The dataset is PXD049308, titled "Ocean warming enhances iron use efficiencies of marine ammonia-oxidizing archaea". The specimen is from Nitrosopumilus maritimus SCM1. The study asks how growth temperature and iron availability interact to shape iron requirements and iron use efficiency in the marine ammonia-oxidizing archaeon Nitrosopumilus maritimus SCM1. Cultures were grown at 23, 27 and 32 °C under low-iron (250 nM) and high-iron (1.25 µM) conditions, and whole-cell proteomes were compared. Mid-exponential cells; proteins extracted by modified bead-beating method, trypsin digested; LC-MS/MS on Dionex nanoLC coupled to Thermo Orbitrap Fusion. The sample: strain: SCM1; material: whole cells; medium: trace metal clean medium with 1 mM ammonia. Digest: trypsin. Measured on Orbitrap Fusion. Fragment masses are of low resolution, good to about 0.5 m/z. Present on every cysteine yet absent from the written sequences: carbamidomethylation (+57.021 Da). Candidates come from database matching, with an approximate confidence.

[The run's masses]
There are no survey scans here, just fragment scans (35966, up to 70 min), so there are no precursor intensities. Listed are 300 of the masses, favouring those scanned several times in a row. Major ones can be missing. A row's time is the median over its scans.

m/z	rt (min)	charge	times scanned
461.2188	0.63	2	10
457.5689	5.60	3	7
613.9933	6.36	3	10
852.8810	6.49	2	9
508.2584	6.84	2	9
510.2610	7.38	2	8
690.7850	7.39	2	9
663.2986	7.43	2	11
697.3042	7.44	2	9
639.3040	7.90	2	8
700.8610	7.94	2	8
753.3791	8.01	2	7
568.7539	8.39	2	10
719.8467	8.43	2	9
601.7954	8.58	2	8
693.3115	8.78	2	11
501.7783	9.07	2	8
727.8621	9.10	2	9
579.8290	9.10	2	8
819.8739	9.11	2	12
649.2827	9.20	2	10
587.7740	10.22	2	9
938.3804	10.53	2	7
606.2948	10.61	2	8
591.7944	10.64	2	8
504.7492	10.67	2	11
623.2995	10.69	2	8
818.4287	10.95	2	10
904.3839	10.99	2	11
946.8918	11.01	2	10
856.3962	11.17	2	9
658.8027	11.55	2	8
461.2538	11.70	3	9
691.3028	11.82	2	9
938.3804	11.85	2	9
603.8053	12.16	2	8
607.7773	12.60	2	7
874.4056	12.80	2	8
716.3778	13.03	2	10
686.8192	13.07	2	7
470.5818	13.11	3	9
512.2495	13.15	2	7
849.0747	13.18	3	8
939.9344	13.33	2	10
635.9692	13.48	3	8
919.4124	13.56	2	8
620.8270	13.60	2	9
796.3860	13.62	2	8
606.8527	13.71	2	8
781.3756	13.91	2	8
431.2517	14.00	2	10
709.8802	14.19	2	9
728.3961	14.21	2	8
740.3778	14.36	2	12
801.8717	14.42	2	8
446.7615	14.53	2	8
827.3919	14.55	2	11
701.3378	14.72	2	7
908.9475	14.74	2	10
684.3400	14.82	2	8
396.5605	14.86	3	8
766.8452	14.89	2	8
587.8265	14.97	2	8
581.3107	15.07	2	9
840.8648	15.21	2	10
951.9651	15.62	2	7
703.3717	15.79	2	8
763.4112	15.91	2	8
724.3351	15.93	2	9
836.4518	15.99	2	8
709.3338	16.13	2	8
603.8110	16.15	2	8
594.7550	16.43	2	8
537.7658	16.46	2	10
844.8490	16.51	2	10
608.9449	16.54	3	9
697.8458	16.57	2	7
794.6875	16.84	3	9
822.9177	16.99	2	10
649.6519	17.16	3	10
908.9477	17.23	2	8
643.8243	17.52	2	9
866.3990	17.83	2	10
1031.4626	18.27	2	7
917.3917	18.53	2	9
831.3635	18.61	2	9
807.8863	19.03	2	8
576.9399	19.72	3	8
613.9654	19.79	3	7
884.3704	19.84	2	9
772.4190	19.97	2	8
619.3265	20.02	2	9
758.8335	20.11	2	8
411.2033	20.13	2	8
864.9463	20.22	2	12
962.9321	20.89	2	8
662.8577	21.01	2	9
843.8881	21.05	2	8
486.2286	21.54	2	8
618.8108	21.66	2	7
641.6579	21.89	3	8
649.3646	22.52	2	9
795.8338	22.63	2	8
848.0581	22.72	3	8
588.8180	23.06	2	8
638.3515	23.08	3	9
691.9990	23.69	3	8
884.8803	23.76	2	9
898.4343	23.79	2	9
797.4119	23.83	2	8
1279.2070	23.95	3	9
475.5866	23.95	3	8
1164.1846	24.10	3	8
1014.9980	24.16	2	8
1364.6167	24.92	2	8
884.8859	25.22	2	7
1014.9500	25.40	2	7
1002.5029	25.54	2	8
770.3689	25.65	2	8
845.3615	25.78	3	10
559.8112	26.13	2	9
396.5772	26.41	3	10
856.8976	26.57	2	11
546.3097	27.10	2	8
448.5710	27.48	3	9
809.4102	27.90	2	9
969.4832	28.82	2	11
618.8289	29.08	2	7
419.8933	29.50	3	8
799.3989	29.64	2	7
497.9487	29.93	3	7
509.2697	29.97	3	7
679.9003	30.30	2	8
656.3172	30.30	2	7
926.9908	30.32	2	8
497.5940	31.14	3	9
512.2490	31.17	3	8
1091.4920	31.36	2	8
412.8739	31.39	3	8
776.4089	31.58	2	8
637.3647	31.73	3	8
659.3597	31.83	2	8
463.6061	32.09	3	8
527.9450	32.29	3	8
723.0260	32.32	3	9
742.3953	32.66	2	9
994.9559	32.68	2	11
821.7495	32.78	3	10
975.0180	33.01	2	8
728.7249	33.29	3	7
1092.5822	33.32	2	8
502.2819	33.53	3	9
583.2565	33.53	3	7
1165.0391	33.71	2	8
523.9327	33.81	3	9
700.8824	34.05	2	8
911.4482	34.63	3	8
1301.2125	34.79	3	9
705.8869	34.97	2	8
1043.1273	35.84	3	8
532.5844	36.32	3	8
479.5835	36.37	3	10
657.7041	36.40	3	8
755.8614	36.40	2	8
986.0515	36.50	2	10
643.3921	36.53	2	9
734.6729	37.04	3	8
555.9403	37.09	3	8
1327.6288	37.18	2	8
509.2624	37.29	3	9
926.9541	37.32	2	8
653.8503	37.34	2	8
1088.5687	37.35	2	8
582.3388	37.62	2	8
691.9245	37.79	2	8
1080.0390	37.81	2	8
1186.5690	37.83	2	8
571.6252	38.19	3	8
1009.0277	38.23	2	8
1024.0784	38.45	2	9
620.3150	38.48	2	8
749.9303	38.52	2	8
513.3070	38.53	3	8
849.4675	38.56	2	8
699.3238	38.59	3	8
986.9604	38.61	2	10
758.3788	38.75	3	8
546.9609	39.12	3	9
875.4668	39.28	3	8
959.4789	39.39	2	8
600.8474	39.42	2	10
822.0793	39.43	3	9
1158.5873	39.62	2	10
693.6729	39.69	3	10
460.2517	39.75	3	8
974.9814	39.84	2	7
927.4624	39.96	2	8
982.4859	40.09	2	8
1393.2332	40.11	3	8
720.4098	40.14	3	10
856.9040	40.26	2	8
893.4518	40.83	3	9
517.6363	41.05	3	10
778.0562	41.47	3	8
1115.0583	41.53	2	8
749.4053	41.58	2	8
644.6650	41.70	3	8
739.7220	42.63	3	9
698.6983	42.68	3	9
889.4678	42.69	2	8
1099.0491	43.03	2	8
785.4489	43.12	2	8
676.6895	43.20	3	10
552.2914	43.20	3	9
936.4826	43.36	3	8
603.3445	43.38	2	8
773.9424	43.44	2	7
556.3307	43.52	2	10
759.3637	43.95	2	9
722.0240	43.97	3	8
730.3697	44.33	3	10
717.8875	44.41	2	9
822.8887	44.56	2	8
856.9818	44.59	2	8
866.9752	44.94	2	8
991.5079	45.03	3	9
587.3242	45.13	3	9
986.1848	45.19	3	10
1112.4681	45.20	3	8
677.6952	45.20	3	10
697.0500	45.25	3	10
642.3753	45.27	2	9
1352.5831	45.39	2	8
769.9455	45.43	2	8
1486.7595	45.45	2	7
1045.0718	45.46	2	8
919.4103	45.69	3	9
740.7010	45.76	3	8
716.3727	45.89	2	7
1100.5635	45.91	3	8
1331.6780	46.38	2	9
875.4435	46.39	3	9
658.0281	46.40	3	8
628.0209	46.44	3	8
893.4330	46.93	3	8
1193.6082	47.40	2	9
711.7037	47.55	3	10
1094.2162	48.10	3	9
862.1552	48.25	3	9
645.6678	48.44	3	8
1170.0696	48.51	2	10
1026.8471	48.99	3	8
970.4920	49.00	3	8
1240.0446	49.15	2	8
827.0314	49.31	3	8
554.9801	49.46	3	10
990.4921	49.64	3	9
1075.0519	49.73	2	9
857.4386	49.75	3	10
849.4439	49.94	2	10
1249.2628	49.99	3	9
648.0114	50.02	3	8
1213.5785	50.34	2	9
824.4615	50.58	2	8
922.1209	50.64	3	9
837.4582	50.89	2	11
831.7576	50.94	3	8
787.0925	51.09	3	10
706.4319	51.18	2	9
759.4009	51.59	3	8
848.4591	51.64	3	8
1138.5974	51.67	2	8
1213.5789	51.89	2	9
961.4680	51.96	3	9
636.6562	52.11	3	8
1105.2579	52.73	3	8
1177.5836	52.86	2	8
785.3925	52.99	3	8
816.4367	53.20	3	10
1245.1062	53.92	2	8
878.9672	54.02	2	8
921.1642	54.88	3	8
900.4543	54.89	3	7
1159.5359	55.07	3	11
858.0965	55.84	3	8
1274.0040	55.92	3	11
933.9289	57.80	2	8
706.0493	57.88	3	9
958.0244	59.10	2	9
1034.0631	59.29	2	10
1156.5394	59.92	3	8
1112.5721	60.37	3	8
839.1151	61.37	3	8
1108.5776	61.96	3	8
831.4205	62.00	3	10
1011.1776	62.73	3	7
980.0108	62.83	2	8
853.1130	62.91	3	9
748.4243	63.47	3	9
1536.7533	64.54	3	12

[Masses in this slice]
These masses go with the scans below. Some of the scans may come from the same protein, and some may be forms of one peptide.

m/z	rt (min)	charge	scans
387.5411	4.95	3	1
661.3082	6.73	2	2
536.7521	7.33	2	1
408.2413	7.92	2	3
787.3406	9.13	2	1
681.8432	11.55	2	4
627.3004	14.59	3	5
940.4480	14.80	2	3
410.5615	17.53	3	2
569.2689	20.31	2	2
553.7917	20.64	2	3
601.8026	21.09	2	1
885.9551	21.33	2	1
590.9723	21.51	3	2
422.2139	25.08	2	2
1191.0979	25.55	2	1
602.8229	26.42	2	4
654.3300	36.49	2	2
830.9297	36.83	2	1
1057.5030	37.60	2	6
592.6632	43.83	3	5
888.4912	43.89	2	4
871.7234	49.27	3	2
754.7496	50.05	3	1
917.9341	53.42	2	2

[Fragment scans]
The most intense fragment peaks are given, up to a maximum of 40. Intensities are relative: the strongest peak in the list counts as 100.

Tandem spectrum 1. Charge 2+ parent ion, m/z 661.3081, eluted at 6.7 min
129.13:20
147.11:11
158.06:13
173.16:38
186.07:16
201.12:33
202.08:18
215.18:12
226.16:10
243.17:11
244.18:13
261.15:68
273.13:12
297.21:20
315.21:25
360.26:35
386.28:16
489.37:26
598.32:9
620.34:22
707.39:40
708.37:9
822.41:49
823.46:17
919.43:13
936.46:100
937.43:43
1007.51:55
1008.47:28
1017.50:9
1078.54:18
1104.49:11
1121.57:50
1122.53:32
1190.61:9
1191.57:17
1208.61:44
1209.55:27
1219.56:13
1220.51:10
Fragment assignments: y1 +K 147.11 | y2 +N 261.15 | y3 +V 360.26 | y4 +E 489.37 | y5 +M 620.34 | y6 +S 707.39 | y7 +D 822.41 | y8 +N 936.46 | y9 +A 1007.51 | y10 +N 1121.57 | y11 +S 1208.61 | b2 +LS 201.12 | b3 +N 315.21 | b4 +A 386.28 | y1-H2O 129.13 | y2-H2O 243.17 | y2-NH3 244.18 | y8-NH3 919.43 | y10-NH3 1104.49 | y11-H2O 1190.61 | y11-NH3 1191.57 | b3-H2O 297.21 | b6-NH3 598.32 | a2 173.16 | y6 isotope 708.37 | y7 isotope 823.46 | y8 isotope 937.43 | y9 isotope 1008.47 | y10 isotope 1122.53 | y11 isotope 1209.55
Possible peptides:
1. LSNANDSMEVNK (high)

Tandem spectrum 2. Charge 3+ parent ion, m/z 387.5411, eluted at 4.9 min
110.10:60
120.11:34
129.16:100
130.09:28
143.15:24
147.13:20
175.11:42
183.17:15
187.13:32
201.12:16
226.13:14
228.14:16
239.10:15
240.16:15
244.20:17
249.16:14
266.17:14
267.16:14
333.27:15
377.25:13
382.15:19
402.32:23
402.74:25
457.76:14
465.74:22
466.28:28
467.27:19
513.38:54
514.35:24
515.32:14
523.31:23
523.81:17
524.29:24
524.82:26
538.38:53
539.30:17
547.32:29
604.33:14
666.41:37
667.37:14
Fragment assignments: y1 +R 175.11 | y4 +TVY 538.38 | y5 +K 666.41 | y6^2+ +H 402.32 | y8^2+ +DE 524.29 | a2 201.12 | imm(H) 110.10 | y4 isotope 539.30 | y5 isotope 667.37
Possible peptides:
1. LDEHKTVYR (high)

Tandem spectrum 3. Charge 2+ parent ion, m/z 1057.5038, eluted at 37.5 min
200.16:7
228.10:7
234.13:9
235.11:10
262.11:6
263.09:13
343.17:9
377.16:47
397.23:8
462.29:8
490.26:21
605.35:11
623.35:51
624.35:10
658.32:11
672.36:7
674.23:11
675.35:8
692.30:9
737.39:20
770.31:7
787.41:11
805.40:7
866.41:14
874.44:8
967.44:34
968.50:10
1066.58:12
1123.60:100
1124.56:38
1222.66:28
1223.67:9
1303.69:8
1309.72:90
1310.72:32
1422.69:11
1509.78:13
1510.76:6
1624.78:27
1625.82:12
Fragment assignments: y2 +SK 234.13 | y3 +Y 397.23 | y5 +PE 623.35 | y6 +N 737.39 | y7 +E 866.41 | y8 +T 967.44 | y9 +V 1066.58 | y10 +G 1123.60 | y11 +V 1222.66 | y12 +S 1309.72 | y13 +I 1422.69 | y14 +S 1509.78 | y15 +D 1624.78 | b2 +DF 263.09 | b3 +N 377.16 | b4 +I 490.26 | b6 +DS 692.30 | b7 +I 805.40 | b6-H2O 674.23 | b7-H2O 787.41 | b8-H2O 874.44 | a2 235.11 | a4 462.29 | b5 or y5-H2O 605.35 | y5 isotope 624.35 | y8 isotope 968.50 | y10 isotope 1124.56 | y11 isotope 1223.67 | y12 isotope 1310.72 | y14 isotope 1510.76 | y15 isotope 1625.82
Possible peptides:
1. DFNIDSISVGVTENPEYSK (high)

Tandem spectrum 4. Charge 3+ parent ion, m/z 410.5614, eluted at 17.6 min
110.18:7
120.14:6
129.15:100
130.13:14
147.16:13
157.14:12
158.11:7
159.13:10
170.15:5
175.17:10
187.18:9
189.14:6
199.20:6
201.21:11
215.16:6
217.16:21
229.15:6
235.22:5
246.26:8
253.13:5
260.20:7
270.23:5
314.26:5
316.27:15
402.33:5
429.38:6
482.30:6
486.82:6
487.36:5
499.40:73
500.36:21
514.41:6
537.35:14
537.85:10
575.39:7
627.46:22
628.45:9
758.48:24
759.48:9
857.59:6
Fragment assignments: y1 +R 175.17 | y3 +LN 402.33 | y4 +P 499.40 | y5 +K 627.46 | y5^2+ 314.26 | y6 +M 758.48 | y7 +V 857.59 | y7^2+ 429.38 | y8^2+ +D 486.82 | y9^2+ +T 537.35 | b2 +GV 157.14 | b4^2+ +TD 187.18 | y4-NH3 482.30 | a2 129.15 | y4 isotope 500.36 | y5 isotope 628.45 | y6 isotope 759.48
Possible peptides:
1. GVTDVMKPLNR (high)

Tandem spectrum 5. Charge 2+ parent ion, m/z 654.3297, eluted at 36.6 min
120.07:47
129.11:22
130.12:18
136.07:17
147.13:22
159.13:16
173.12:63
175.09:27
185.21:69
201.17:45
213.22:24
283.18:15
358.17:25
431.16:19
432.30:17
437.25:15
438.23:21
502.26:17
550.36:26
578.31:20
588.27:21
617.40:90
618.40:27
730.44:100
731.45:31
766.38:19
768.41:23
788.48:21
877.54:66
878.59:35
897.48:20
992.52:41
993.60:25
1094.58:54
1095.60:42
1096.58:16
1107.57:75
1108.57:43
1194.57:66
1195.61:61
Fragment assignments: y1 +R 175.09 | y4 +EVV 502.26 | y5 +D 617.40 | y6 +I 730.44 | y7 +F 877.54 | y8 +D 992.52 | y9 +D 1107.57 | y10 +S 1194.57 | b2 +LS 201.17 | b4 +DD 431.16 | b5 +F 578.31 | b7-H2O 788.48 | a2 173.12 | imm(F) 120.07 | y5 isotope 618.40 | y6 isotope 731.45 | y7 isotope 878.59 | y8 isotope 993.60 | y9 isotope 1108.57 | y10 isotope 1195.61
Possible peptides:
1. LSDDFIDEVVR (high)

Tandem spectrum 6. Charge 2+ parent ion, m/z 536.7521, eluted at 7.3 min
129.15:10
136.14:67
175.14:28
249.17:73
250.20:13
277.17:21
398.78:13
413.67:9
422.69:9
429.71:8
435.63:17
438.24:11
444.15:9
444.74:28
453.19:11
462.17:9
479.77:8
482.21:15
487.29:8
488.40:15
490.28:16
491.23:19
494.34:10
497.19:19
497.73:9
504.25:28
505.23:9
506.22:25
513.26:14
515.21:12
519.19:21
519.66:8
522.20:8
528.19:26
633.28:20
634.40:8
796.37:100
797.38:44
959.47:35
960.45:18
Fragment assignments: y4 504.25 | y5 +E 633.28 | y6 +Y 796.37 | y6^2+ 398.78 | y7 +Y 959.47 | y7^2+ 479.77 | b2 +LY 277.17 | y1-H2O 129.15 | a2 249.17 | imm(Y) 136.14 | y4 isotope 505.23 | y5 isotope 634.40 | y6 isotope 797.38 | y7 isotope 960.45
Possible peptides:
1. LYYENQDK (high)

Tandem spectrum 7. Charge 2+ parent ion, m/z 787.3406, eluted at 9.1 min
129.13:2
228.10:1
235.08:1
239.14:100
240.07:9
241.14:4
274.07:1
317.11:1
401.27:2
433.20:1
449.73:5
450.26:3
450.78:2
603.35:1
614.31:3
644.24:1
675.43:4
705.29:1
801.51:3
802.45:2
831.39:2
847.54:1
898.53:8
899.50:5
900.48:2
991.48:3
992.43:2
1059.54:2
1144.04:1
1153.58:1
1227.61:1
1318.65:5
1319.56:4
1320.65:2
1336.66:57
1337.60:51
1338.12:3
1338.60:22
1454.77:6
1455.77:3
Fragment assignments: no ion series assigned
Possible peptides: unknown

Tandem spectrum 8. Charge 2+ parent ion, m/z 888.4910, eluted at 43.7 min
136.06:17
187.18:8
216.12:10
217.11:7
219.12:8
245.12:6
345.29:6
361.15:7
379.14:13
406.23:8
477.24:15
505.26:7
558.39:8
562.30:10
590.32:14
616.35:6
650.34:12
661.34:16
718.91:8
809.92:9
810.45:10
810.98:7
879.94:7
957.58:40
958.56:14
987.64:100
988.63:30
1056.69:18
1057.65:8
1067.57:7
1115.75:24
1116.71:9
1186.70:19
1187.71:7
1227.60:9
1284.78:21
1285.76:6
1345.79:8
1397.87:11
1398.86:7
Fragment assignments: y3 +VAR 345.29 | y9 987.64 | y10 +K 1115.75 | y10^2+ 558.39 | y11 +A 1186.70 | b2 +AF 219.12 | b4 +EE 477.24 | b5 +L 590.32 | b6 +A 661.34 | a5 562.30 | y9 isotope 988.63 | y10 isotope 1116.71 | y11 isotope 1187.71
Possible peptides:
1. AFEELAKPFGILDVAR (fairly high)

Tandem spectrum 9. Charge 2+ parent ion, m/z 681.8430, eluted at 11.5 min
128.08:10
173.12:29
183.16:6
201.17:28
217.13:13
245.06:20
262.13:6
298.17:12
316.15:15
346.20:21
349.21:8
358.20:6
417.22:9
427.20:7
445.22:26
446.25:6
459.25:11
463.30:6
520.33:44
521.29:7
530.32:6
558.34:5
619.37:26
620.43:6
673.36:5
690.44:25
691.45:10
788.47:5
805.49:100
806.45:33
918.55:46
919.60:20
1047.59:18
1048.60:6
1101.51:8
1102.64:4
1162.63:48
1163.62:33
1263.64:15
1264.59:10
Fragment assignments: y3 +TTK 349.21 | y4 +N 463.30 | y5 +G 520.33 | y6 +V 619.37 | y7 +A 690.44 | y8 +D 805.49 | y9 +I 918.55 | y10 +E 1047.59 | y11 +D 1162.63 | y12 +T 1263.64 | b2 +VT 201.17 | b3 +D 316.15 | b4 +E 445.22 | b5 +I 558.34 | y8-NH3 788.47 | b2-H2O 183.16 | b3-H2O 298.17 | b4-H2O 427.20 | a2 173.12 | a4 417.22 | a5 530.32 | y5 isotope 521.29 | y6 isotope 620.43 | y7 isotope 691.45 | y8 isotope 806.45 | y9 isotope 919.60 | y10 isotope 1048.60 | y11 isotope 1163.62 | y12 isotope 1264.59
Possible peptides:
1. VTDEIDAVGNTTK (high)

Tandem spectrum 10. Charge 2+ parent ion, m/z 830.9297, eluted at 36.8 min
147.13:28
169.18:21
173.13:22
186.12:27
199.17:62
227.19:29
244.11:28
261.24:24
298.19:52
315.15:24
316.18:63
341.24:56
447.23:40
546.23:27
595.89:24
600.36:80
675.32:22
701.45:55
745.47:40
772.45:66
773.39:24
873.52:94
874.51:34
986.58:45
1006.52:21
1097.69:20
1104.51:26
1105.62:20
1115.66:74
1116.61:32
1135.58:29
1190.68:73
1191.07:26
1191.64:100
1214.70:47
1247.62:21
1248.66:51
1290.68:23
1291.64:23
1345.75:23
Fragment assignments: y1 +K 147.13 | y5 600.36 | y6 +T 701.45 | y7 +A 772.45 | y8 +T 873.52 | y9 +L 986.58 | y10 +E 1115.66 | y11 +V 1214.70 | y12 +M 1345.75 | b3 +DSI 316.18 | b4 +M 447.23 | b5 +V 546.23 | b6 +E 675.32 | y10-H2O 1097.69 | b3-H2O 298.19 | y7 isotope 773.39 | y8 isotope 874.51 | y10 isotope 1116.61
Possible peptides:
1. DSIMVELTATPDQIK (high)

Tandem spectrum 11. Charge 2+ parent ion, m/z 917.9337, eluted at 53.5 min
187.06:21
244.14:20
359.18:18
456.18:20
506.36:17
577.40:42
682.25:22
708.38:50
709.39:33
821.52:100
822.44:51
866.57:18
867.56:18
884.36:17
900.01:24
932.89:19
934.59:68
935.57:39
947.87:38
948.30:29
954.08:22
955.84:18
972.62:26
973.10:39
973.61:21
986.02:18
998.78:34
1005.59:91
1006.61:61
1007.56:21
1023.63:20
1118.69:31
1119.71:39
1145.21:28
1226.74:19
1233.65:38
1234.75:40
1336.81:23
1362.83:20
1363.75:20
Fragment assignments: y4 506.36 | y5 +A 577.40 | y6 +M 708.38 | y7 +L 821.52 | y8 +I 934.59 | y9 +A 1005.59 | y10 +L 1118.69 | y11 +D 1233.65 | y12 +E 1362.83 | y12^2+ 682.25 | b2 +GE 187.06 | b3 +G 244.14 | b4 +D 359.18 | b5-NH3 456.18 | b9-NH3 884.36 | y7 isotope 822.44 | y8 isotope 935.57 | y9 isotope 1006.61 | y12 isotope 1363.75
Possible peptides:
1. GEGDNEDLAILMADMIK (high)

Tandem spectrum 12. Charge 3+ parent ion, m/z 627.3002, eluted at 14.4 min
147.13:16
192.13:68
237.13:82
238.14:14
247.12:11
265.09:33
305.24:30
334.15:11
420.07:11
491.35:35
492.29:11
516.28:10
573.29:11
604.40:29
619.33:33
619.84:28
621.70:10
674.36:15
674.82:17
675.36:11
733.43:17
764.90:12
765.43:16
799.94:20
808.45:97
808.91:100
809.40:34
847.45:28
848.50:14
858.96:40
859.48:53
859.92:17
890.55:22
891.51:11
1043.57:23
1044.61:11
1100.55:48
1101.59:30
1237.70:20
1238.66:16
Fragment assignments: y1 +K 147.13 | y3 +SA 305.24 | y5 +AD 491.35 | y6 +I 604.40 | y7 +E 733.43 | y8 +N 847.45 | y10 +PV 1043.57 | y11 +G 1100.55 | y12 +H 1237.70 | y12^2+ 619.33 | y14^2+ +YQ 764.90 | y15^2+ +S 808.45 | y16^2+ +T 858.96 | y16^3+ 573.29 | b2 +YT 265.09 | y13-H2O^2+ 674.36 | b2-H2O 247.12 | b3-H2O 334.15 | a2 237.13 | prec-H2O^3+ 621.70 | y5 isotope 492.29 | y8 isotope 848.50 | y10 isotope 1044.61 | y11 isotope 1101.59 | y12 isotope 1238.66
Possible peptides:
1. YTSYQHGPVNEIADSAK (high)

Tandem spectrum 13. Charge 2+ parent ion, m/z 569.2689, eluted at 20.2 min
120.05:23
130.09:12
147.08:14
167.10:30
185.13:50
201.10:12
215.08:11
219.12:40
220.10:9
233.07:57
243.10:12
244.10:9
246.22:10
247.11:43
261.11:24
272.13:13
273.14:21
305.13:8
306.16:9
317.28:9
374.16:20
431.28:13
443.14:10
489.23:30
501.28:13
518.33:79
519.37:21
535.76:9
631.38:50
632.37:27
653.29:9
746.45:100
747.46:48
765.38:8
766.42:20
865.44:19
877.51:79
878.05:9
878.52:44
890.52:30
Fragment assignments: y1 +K 147.08 | y2 +V 246.22 | y3 +A 317.28 | y4 +N 431.28 | y5 +S 518.33 | y6 +I 631.38 | y7 +D 746.45 | y8 +M 877.51 | b2 +EM 261.11 | y1-NH3 130.09 | y5-NH3 501.28 | b2-H2O 243.10 | b3-H2O 374.16 | b4-H2O 489.23 | a2 233.07 | y5 isotope 519.37 | y6 isotope 632.37 | y7 isotope 747.46
Possible peptides:
1. EMMDISNAVK (high)

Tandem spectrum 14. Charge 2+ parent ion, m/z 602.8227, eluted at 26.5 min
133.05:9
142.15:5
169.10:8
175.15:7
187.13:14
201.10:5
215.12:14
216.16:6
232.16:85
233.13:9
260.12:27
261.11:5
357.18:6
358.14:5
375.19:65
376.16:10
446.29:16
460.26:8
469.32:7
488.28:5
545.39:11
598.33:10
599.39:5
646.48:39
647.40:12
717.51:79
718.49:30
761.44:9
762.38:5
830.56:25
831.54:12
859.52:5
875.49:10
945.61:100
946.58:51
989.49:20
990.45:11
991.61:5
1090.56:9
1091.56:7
Fragment assignments: y1 +R 175.15 | y4 +ASI 446.29 | y5 +V 545.39 | y6 +T 646.48 | y7 +A 717.51 | y8 +I 830.56 | y9 +D 945.61 | b2 +CV 260.12 | b4 +DI 488.28 | b3-H2O 357.18 | a1 133.05 | a2 232.16 | a4 460.26 | b3 or y3 375.19 | y6 isotope 647.40 | y7 isotope 718.49 | y8 isotope 831.54 | y9 isotope 946.58
Possible peptides:
1. CVDIATVASIR (high)

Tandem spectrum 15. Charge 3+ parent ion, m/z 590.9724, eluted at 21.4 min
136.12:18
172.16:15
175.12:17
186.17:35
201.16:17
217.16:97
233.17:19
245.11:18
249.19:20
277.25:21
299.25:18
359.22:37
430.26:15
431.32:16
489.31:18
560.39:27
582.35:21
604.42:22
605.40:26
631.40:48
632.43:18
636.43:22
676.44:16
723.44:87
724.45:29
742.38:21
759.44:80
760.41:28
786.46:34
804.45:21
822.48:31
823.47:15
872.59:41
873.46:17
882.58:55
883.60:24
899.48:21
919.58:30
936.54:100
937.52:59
Fragment assignments: y1 +R 175.12 | y3 +QQ 431.32 | y4 +E 560.39 | y5 +A 631.40 | y6 +Q 759.44 | y7 +I 872.59 | b7 786.46 | b8 +I 899.48 | y6-NH3 742.38 | a2 201.16 | a4 430.26 | y5 isotope 632.43 | y6 isotope 760.41 | y7 isotope 873.46
Possible peptides:
1. VEQTAEQIIQAEQQR (high)

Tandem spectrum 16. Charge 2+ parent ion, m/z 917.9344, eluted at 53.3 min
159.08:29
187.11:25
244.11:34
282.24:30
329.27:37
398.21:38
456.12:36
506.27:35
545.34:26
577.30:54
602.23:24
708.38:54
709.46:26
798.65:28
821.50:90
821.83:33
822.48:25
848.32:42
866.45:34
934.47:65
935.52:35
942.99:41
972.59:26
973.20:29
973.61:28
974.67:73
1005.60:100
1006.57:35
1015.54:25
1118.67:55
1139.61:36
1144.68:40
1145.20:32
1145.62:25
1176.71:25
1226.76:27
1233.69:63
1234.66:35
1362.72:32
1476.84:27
Same precursor as scan 11 and at about the same time. Recurring here: scan 11's y5, y6, y7, y8, y9, y10, y11 and y12.
Fragment assignments: y4 506.27 | y5 +A 577.30 | y6 +M 708.38 | y7 +L 821.50 | y8 +I 934.47 | y9 +A 1005.60 | y10 +L 1118.67 | y11 +D 1233.69 | y12 +E 1362.72 | y13 +N 1476.84 | b2 +GE 187.11 | b3 +G 244.11 | b6 +DNE 602.23 | b5-NH3 456.12 | a2 159.08 | y6 isotope 709.46 | y8 isotope 935.52 | y9 isotope 1006.57 | y11 isotope 1234.66
Possible peptides:
1. GEGDNEDLAILMADMIK (high)

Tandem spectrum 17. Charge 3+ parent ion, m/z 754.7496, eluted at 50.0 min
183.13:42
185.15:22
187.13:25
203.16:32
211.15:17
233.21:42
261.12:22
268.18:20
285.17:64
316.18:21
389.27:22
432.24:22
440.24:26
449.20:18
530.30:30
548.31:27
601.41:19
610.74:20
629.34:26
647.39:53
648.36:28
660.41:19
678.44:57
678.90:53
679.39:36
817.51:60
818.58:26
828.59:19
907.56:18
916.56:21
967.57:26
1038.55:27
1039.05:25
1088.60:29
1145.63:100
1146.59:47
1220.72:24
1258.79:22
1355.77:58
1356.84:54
Fragment assignments: y3 +LEK 389.27 | y5 +IV 601.41 | y7 +SE 817.51 | y8 +V 916.56 | y10 +GD 1088.60 | y11 +G 1145.63 | y12 +L 1258.79 | y13 +P 1355.77 | y13^2+ 678.44 | b2 +FL 261.12 | b8 907.56 | a2 233.21 | y7 isotope 818.58 | y11 isotope 1146.59 | y13 isotope 1356.84
Possible peptides:
1. FLPTYSVVPLGGDVSEIVLEK (fairly high)

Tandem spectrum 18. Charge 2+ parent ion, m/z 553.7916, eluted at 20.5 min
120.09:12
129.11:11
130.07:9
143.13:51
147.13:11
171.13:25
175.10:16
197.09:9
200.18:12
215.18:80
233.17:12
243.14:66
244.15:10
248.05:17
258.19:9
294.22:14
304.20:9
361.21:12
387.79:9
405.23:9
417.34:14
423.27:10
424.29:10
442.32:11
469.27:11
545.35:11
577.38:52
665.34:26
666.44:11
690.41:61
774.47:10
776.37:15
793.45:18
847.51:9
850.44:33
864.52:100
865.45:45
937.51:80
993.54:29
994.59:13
Fragment assignments: y1 +K 147.13 | y2 +F 294.22 | y3 +E 423.27 | y5 +IE 665.34 | y6 +Q 793.45 | y7 +A 864.52 | y8 +E 993.54 | b2 +LE 243.14 | b4 +AQ 442.32 | y1-H2O 129.11 | y3-H2O 405.23 | y6-NH3 776.37 | b4-H2O 424.29 | a2 215.18 | imm(F) 120.09 | y5 isotope 666.44 | y7 isotope 865.45 | y8 isotope 994.59
Possible peptides:
1. LEAQIEEFK (high)

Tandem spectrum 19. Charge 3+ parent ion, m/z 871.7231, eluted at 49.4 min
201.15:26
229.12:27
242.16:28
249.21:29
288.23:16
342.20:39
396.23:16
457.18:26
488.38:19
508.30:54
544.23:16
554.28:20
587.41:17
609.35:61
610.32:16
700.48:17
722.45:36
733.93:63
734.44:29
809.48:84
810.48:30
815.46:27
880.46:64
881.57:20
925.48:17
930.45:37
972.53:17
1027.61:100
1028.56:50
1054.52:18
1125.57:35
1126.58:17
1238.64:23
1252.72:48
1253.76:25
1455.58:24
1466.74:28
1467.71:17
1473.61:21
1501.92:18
Fragment assignments: y4 508.30 | y5 +T 609.35 | y6 +L 722.45 | y7 +S 809.48 | y8 +A 880.46 | y9 +F 1027.61 | b6 700.48 | b7 +D 815.46 | b8 +D 930.45 | b13 1473.61 | b5-H2O 554.28 | b10-NH3 1125.57 | b13-H2O 1455.58 | a5 544.23 | y5 isotope 610.32 | y7 isotope 810.48 | y8 isotope 881.57 | y9 isotope 1028.56 | b10-NH3 isotope 1126.58
Possible peptides:
1. ELEEAQDDPDEDSIFASLTGFER (fairly high)

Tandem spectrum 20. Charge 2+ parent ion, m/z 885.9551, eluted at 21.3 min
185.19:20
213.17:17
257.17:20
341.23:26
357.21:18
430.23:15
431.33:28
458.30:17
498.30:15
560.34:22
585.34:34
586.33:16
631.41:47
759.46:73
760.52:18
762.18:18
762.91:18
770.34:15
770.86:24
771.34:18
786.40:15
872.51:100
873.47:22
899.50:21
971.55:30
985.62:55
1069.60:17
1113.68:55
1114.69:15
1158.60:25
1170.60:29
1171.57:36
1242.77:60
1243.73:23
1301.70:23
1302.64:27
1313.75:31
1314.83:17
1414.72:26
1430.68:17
Same neutral mass as scan 15, at another charge and at about the same time. The peaks in common include that scan's b7, b8, y3, y4, y5, y6 and y7.
Fragment assignments: y3 +QQR 431.33 | y4 +E 560.34 | y5 +A 631.41 | y6 +Q 759.46 | y7 +I 872.51 | y8 +I 985.62 | y9 +Q 1113.68 | y10 +E 1242.77 | y11 +A 1313.75 | y12 +T 1414.72 | b3 +VEQ 357.21 | b4 +T 458.30 | b7 +AEQ 786.40 | b8 +I 899.50 | a4 430.23 | y6 isotope 760.52 | y7 isotope 873.47 | y9 isotope 1114.69 | y10 isotope 1243.73 | y11 isotope 1314.83
Possible peptides:
1. VEQTAEQIIQAEQQR (high)

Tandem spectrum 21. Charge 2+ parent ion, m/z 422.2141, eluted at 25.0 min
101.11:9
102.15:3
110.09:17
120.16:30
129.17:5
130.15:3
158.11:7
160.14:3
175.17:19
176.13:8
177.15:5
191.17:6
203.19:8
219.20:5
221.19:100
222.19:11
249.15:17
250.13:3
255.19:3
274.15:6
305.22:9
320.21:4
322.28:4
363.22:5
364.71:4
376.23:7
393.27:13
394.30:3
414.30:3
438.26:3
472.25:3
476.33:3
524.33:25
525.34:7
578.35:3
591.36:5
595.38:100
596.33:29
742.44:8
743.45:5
Fragment assignments: y1 +R 175.17 | y2 +F 322.28 | y3 +A 393.27 | y4 +M 524.33 | y5 +A 595.38 | y6 +F 742.44 | b2 +TF 249.15 | b3 +A 320.21 | y1-NH3 158.11 | y2-NH3 305.22 | y3-NH3 376.23 | y5-NH3 578.35 | a2 221.19 | imm(F) 120.16 | y3 isotope 394.30 | y4 isotope 525.34 | y5 isotope 596.33 | y6 isotope 743.45
Possible peptides:
1. TFAMAFR (high)

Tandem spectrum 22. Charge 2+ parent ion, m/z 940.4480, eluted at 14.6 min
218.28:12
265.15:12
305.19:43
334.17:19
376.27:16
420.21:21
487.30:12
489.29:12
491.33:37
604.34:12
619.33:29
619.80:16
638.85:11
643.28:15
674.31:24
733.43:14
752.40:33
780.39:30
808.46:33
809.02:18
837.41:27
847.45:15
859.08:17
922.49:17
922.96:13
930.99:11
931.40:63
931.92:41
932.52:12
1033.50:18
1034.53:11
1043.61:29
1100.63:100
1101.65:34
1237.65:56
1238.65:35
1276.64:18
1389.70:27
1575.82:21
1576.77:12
The same neutral mass as scan 12, at another charge and at about the same time. The peaks in common include that scan's y7, y8, y10, y11, y12, y12^2+, y15^2+ and y16^2+.
Fragment assignments: y2 +AK 218.28 | y3 +S 305.19 | y4 +D 420.21 | y5 +A 491.33 | y6 +I 604.34 | y7 +E 733.43 | y8 +N 847.45 | y10 +PV 1043.61 | y11 +G 1100.63 | y12 +H 1237.65 | y12^2+ 619.33 | y15^2+ +SYQ 808.46 | y16^2+ +T 859.08 | b2 +YT 265.15 | b5 +SYQ 643.28 | b6 +H 780.39 | b7 +G 837.41 | b9 +PV 1033.50 | b11 +NE 1276.64 | b11^2+ 638.85 | b12 +I 1389.70 | b14 +AD 1575.82 | b3-H2O 334.17 | a4 487.30 | a6 752.40 | prec-H2O^2+ 931.40 | b9 isotope 1034.53 | y11 isotope 1101.65 | y12 isotope 1238.65 | b14 isotope 1576.77
Possible peptides:
1. YTSYQHGPVNEIADSAK (high)

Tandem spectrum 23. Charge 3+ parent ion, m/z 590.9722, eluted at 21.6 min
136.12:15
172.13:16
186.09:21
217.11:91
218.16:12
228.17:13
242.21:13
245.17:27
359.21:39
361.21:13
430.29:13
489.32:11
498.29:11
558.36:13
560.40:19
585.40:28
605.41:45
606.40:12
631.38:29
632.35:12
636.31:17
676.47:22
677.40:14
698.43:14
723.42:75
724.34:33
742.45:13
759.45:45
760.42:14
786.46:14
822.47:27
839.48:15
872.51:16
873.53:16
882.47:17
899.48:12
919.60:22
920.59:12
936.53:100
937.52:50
The same precursor as scan 15 and at about the same time. Shared peaks include scan 15's b7, b8, y4, y5, y6 and y7.
Fragment assignments: y4 560.40 | y5 +A 631.38 | y6 +Q 759.45 | y7 +I 872.51 | b7 786.46 | b8 +I 899.48 | y6-NH3 742.45 | b8-NH3 882.47 | a4 430.29 | prec-H2O^3+ 585.40 | y5 isotope 632.35 | y6 isotope 760.42
Possible peptides:
1. VEQTAEQIIQAEQQR (fairly high)

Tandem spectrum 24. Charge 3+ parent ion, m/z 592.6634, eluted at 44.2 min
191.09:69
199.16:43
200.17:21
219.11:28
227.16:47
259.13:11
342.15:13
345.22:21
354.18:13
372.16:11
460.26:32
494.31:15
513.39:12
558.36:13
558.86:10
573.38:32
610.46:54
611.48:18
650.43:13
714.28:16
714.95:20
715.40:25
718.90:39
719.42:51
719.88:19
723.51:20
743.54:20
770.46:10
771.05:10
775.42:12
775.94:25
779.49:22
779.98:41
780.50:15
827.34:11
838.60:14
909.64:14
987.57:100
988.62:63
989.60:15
The same neutral mass as scan 8, at another charge and at about the same time. The peaks in common include that scan's b2, y3, y9 and y10^2+.
Fragment assignments: y3 +VAR 345.22 | y4 +D 460.26 | y5 +L 573.38 | y7 +GI 743.54 | y9 +PF 987.57 | y9^2+ 494.31 | y10^2+ +K 558.36 | y13^2+ +ELA 715.40 | y14^2+ +E 779.49 | b2 +AF 219.11 | y14-H2O^2+ 770.46 | a2 191.09 | y9 isotope 988.62
Possible peptides:
1. AFEELAKPFGILDVAR (high)

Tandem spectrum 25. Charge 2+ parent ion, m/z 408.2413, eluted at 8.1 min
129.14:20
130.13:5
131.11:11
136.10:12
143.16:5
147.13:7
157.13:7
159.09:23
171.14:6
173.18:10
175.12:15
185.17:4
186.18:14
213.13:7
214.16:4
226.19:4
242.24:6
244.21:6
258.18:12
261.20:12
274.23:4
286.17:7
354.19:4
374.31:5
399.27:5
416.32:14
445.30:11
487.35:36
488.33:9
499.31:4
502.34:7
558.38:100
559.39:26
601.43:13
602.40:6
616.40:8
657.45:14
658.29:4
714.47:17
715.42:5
Fragment assignments: y1 +R 175.12 | y3 +LQ 416.32 | y4 +A 487.35 | y4^2+ 244.21 | y5 +A 558.38 | y6 +V 657.45 | y7 +G 714.47 | b2 +TG 159.09 | b3 +V 258.18 | y1-H2O 157.13 | y2-NH3 286.17 | a2 131.11 | y4 isotope 488.33 | y5 isotope 559.39 | y6 isotope 658.29 | y7 isotope 715.42
Possible peptides:
1. TGVAALQR (high)

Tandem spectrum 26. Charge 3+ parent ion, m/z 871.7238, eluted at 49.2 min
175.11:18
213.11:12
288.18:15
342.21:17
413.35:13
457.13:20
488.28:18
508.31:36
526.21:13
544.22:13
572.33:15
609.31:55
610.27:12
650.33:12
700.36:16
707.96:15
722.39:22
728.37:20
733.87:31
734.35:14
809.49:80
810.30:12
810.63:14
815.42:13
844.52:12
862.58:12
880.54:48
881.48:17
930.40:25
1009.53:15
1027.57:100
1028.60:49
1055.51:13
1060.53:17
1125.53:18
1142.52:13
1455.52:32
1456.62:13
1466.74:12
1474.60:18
The same precursor as scan 19 and at about the same time. Recurring here: scan 19's b7, b8, y4, y5, y6, y7, y8 and y9.
Fragment assignments: y1 +R 175.11 | y4 +GFE 508.31 | y5 +T 609.31 | y6 +L 722.39 | y7 +S 809.49 | y8 +A 880.54 | y9 +F 1027.57 | b5 572.33 | b6 +Q 700.36 | b7 +D 815.42 | b8 +D 930.40 | b10 +PD 1142.52 | y8-H2O 862.58 | b10-NH3 1125.53 | y9-H2O or b9-H2O 1009.53 | y5 isotope 610.27 | y7 isotope 810.30 | y8 isotope 881.48 | y9 isotope 1028.60
Possible peptides:
1. ELEEAQDDPDEDSIFASLTGFER (high)

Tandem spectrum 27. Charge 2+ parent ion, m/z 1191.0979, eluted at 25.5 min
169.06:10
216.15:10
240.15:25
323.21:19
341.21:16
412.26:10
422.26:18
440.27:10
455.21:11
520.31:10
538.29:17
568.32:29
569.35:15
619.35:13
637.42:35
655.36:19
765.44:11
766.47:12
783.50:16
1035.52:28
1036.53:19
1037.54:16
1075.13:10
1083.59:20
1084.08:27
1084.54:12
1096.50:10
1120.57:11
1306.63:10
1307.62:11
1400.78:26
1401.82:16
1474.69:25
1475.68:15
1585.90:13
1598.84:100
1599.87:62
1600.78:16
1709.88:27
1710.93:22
Fragment assignments: y13 1400.78 | y15 +PT 1598.84 | y21^2+ 1083.59 | b2 +SQ 216.15 | b5 +PAA 455.21 | b7 +TV 655.36 | b8 +Q 783.50 | y16-NH3 1709.88 | b6-H2O 538.29 | b7-H2O 637.42 | b8-H2O 765.44 | b8-NH3 766.47 | a13 1307.62 | y13 isotope 1401.82 | y15 isotope 1599.87 | y16-NH3 isotope 1710.93
Possible peptides:
1. SQPAATVQPTPEQEDSIAALEAK (low)

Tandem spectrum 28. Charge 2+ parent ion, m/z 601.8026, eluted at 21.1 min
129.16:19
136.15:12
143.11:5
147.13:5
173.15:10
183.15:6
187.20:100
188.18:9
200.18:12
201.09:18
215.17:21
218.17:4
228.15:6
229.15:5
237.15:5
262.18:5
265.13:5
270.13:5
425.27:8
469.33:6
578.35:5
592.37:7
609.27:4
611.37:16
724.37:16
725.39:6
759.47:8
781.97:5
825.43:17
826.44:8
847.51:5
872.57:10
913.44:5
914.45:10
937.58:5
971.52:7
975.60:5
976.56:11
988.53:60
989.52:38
Fragment assignments: y1 +K 147.13 | y2 +D 262.18 | y3 +Y 425.27 | y5 +GE 611.37 | y6 +L 724.37 | y7 +T 825.43 | y8 +Y 988.53 | b2 +TI 215.17 | b5 +YTL 592.37 | y1-H2O 129.16 | y8-NH3 971.52 | a2 187.20 | a8 913.44 | imm(Y) 136.15 | y6 isotope 725.39 | y7 isotope 826.44 | y8 isotope 989.52
Possible peptides:
1. TIYTLGEYDK (high)

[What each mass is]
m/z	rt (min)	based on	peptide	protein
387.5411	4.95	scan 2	LDEHKTVYR	Acetolactate synthase small subunit (A9A4I9)
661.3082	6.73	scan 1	LSNANDSMEVNK	Acetolactate synthase small subunit (A9A4I9)
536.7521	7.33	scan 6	LYYENQDK	Uncharacterized protein (A9A1X2)
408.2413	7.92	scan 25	TGVAALQR	Acetolactate synthase small subunit (A9A4I9)
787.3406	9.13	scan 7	not assigned	-
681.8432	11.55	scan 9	VTDEIDAVGNTTK	hppA
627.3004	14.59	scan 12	YTSYQHGPVNEIADSAK	hppA
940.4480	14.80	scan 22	YTSYQHGPVNEIADSAK	hppA
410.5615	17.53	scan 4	GVTDVMKPLNR	hppA
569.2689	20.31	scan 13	EMMDISNAVK	hppA
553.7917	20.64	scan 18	LEAQIEEFK	Uncharacterized protein (A9A4J2)
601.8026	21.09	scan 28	TIYTLGEYDK	Uncharacterized protein (A9A1X2)
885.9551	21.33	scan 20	VEQTAEQIIQAEQQR	Uncharacterized protein (A9A4J2)
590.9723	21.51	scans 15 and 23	VEQTAEQIIQAEQQR	Uncharacterized protein (A9A4J2)
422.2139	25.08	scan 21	TFAMAFR	hppA
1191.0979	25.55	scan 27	SQPAATVQPTPEQEDSIAALEAK (uncertain)	Uncharacterized protein (A9A4J2), if the peptide is right
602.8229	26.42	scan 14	CVDIATVASIR	hppA
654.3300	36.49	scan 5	LSDDFIDEVVR	Uncharacterized protein (A9A4J2)
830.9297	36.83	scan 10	DSIMVELTATPDQIK	Acetolactate synthase small subunit (A9A4I9)
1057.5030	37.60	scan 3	DFNIDSISVGVTENPEYSK	Acetolactate synthase small subunit (A9A4I9)
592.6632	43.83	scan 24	AFEELAKPFGILDVAR	Acetolactate synthase small subunit (A9A4I9)
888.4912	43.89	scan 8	AFEELAKPFGILDVAR	Acetolactate synthase small subunit (A9A4I9)
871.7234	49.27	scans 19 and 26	ELEEAQDDPDEDSIFASLTGFER	Uncharacterized protein (A9A4J2)
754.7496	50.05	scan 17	FLPTYSVVPLGGDVSEIVLEK	Uncharacterized protein (A9A4J2)
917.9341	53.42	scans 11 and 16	GEGDNEDLAILMADMIK	Uncharacterized protein (A9A4J2)

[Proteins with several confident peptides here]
- Scans 1, 2, 3, 8, 10, 24 and 25: 6 peptides of Acetolactate synthase small subunit (Nmar_1071, A9A4I9). These scans cover residues 27-45, 76-84, 93-104 and 119-157 of its 161 residues.
- Scans 4, 9, 12, 13, 14, 21 and 22: 6 peptides of K(+)-insensitive pyrophosphate-energized proton pump (hppA, A9A1E8). These scans cover residues 35-44, 117-123, 270-280, 331-347, 444-456 and 556-566 of its 679 residues.
- Scans 5, 11, 15, 16, 17, 18, 19, 20, 23 and 26: 6 peptides of Uncharacterized protein (Nmar_1074, A9A4J2). These scans cover residues 32-52, 67-81, 119-127, 153-175, 211-221 and 307-323 of its 389 residues. Scan 27 may belong here too.
- Scans 6 and 28: 2 peptides of Uncharacterized protein (Nmar_0197, A9A1X2). These scans cover residues 71-80 and 114-121 of its 121 residues.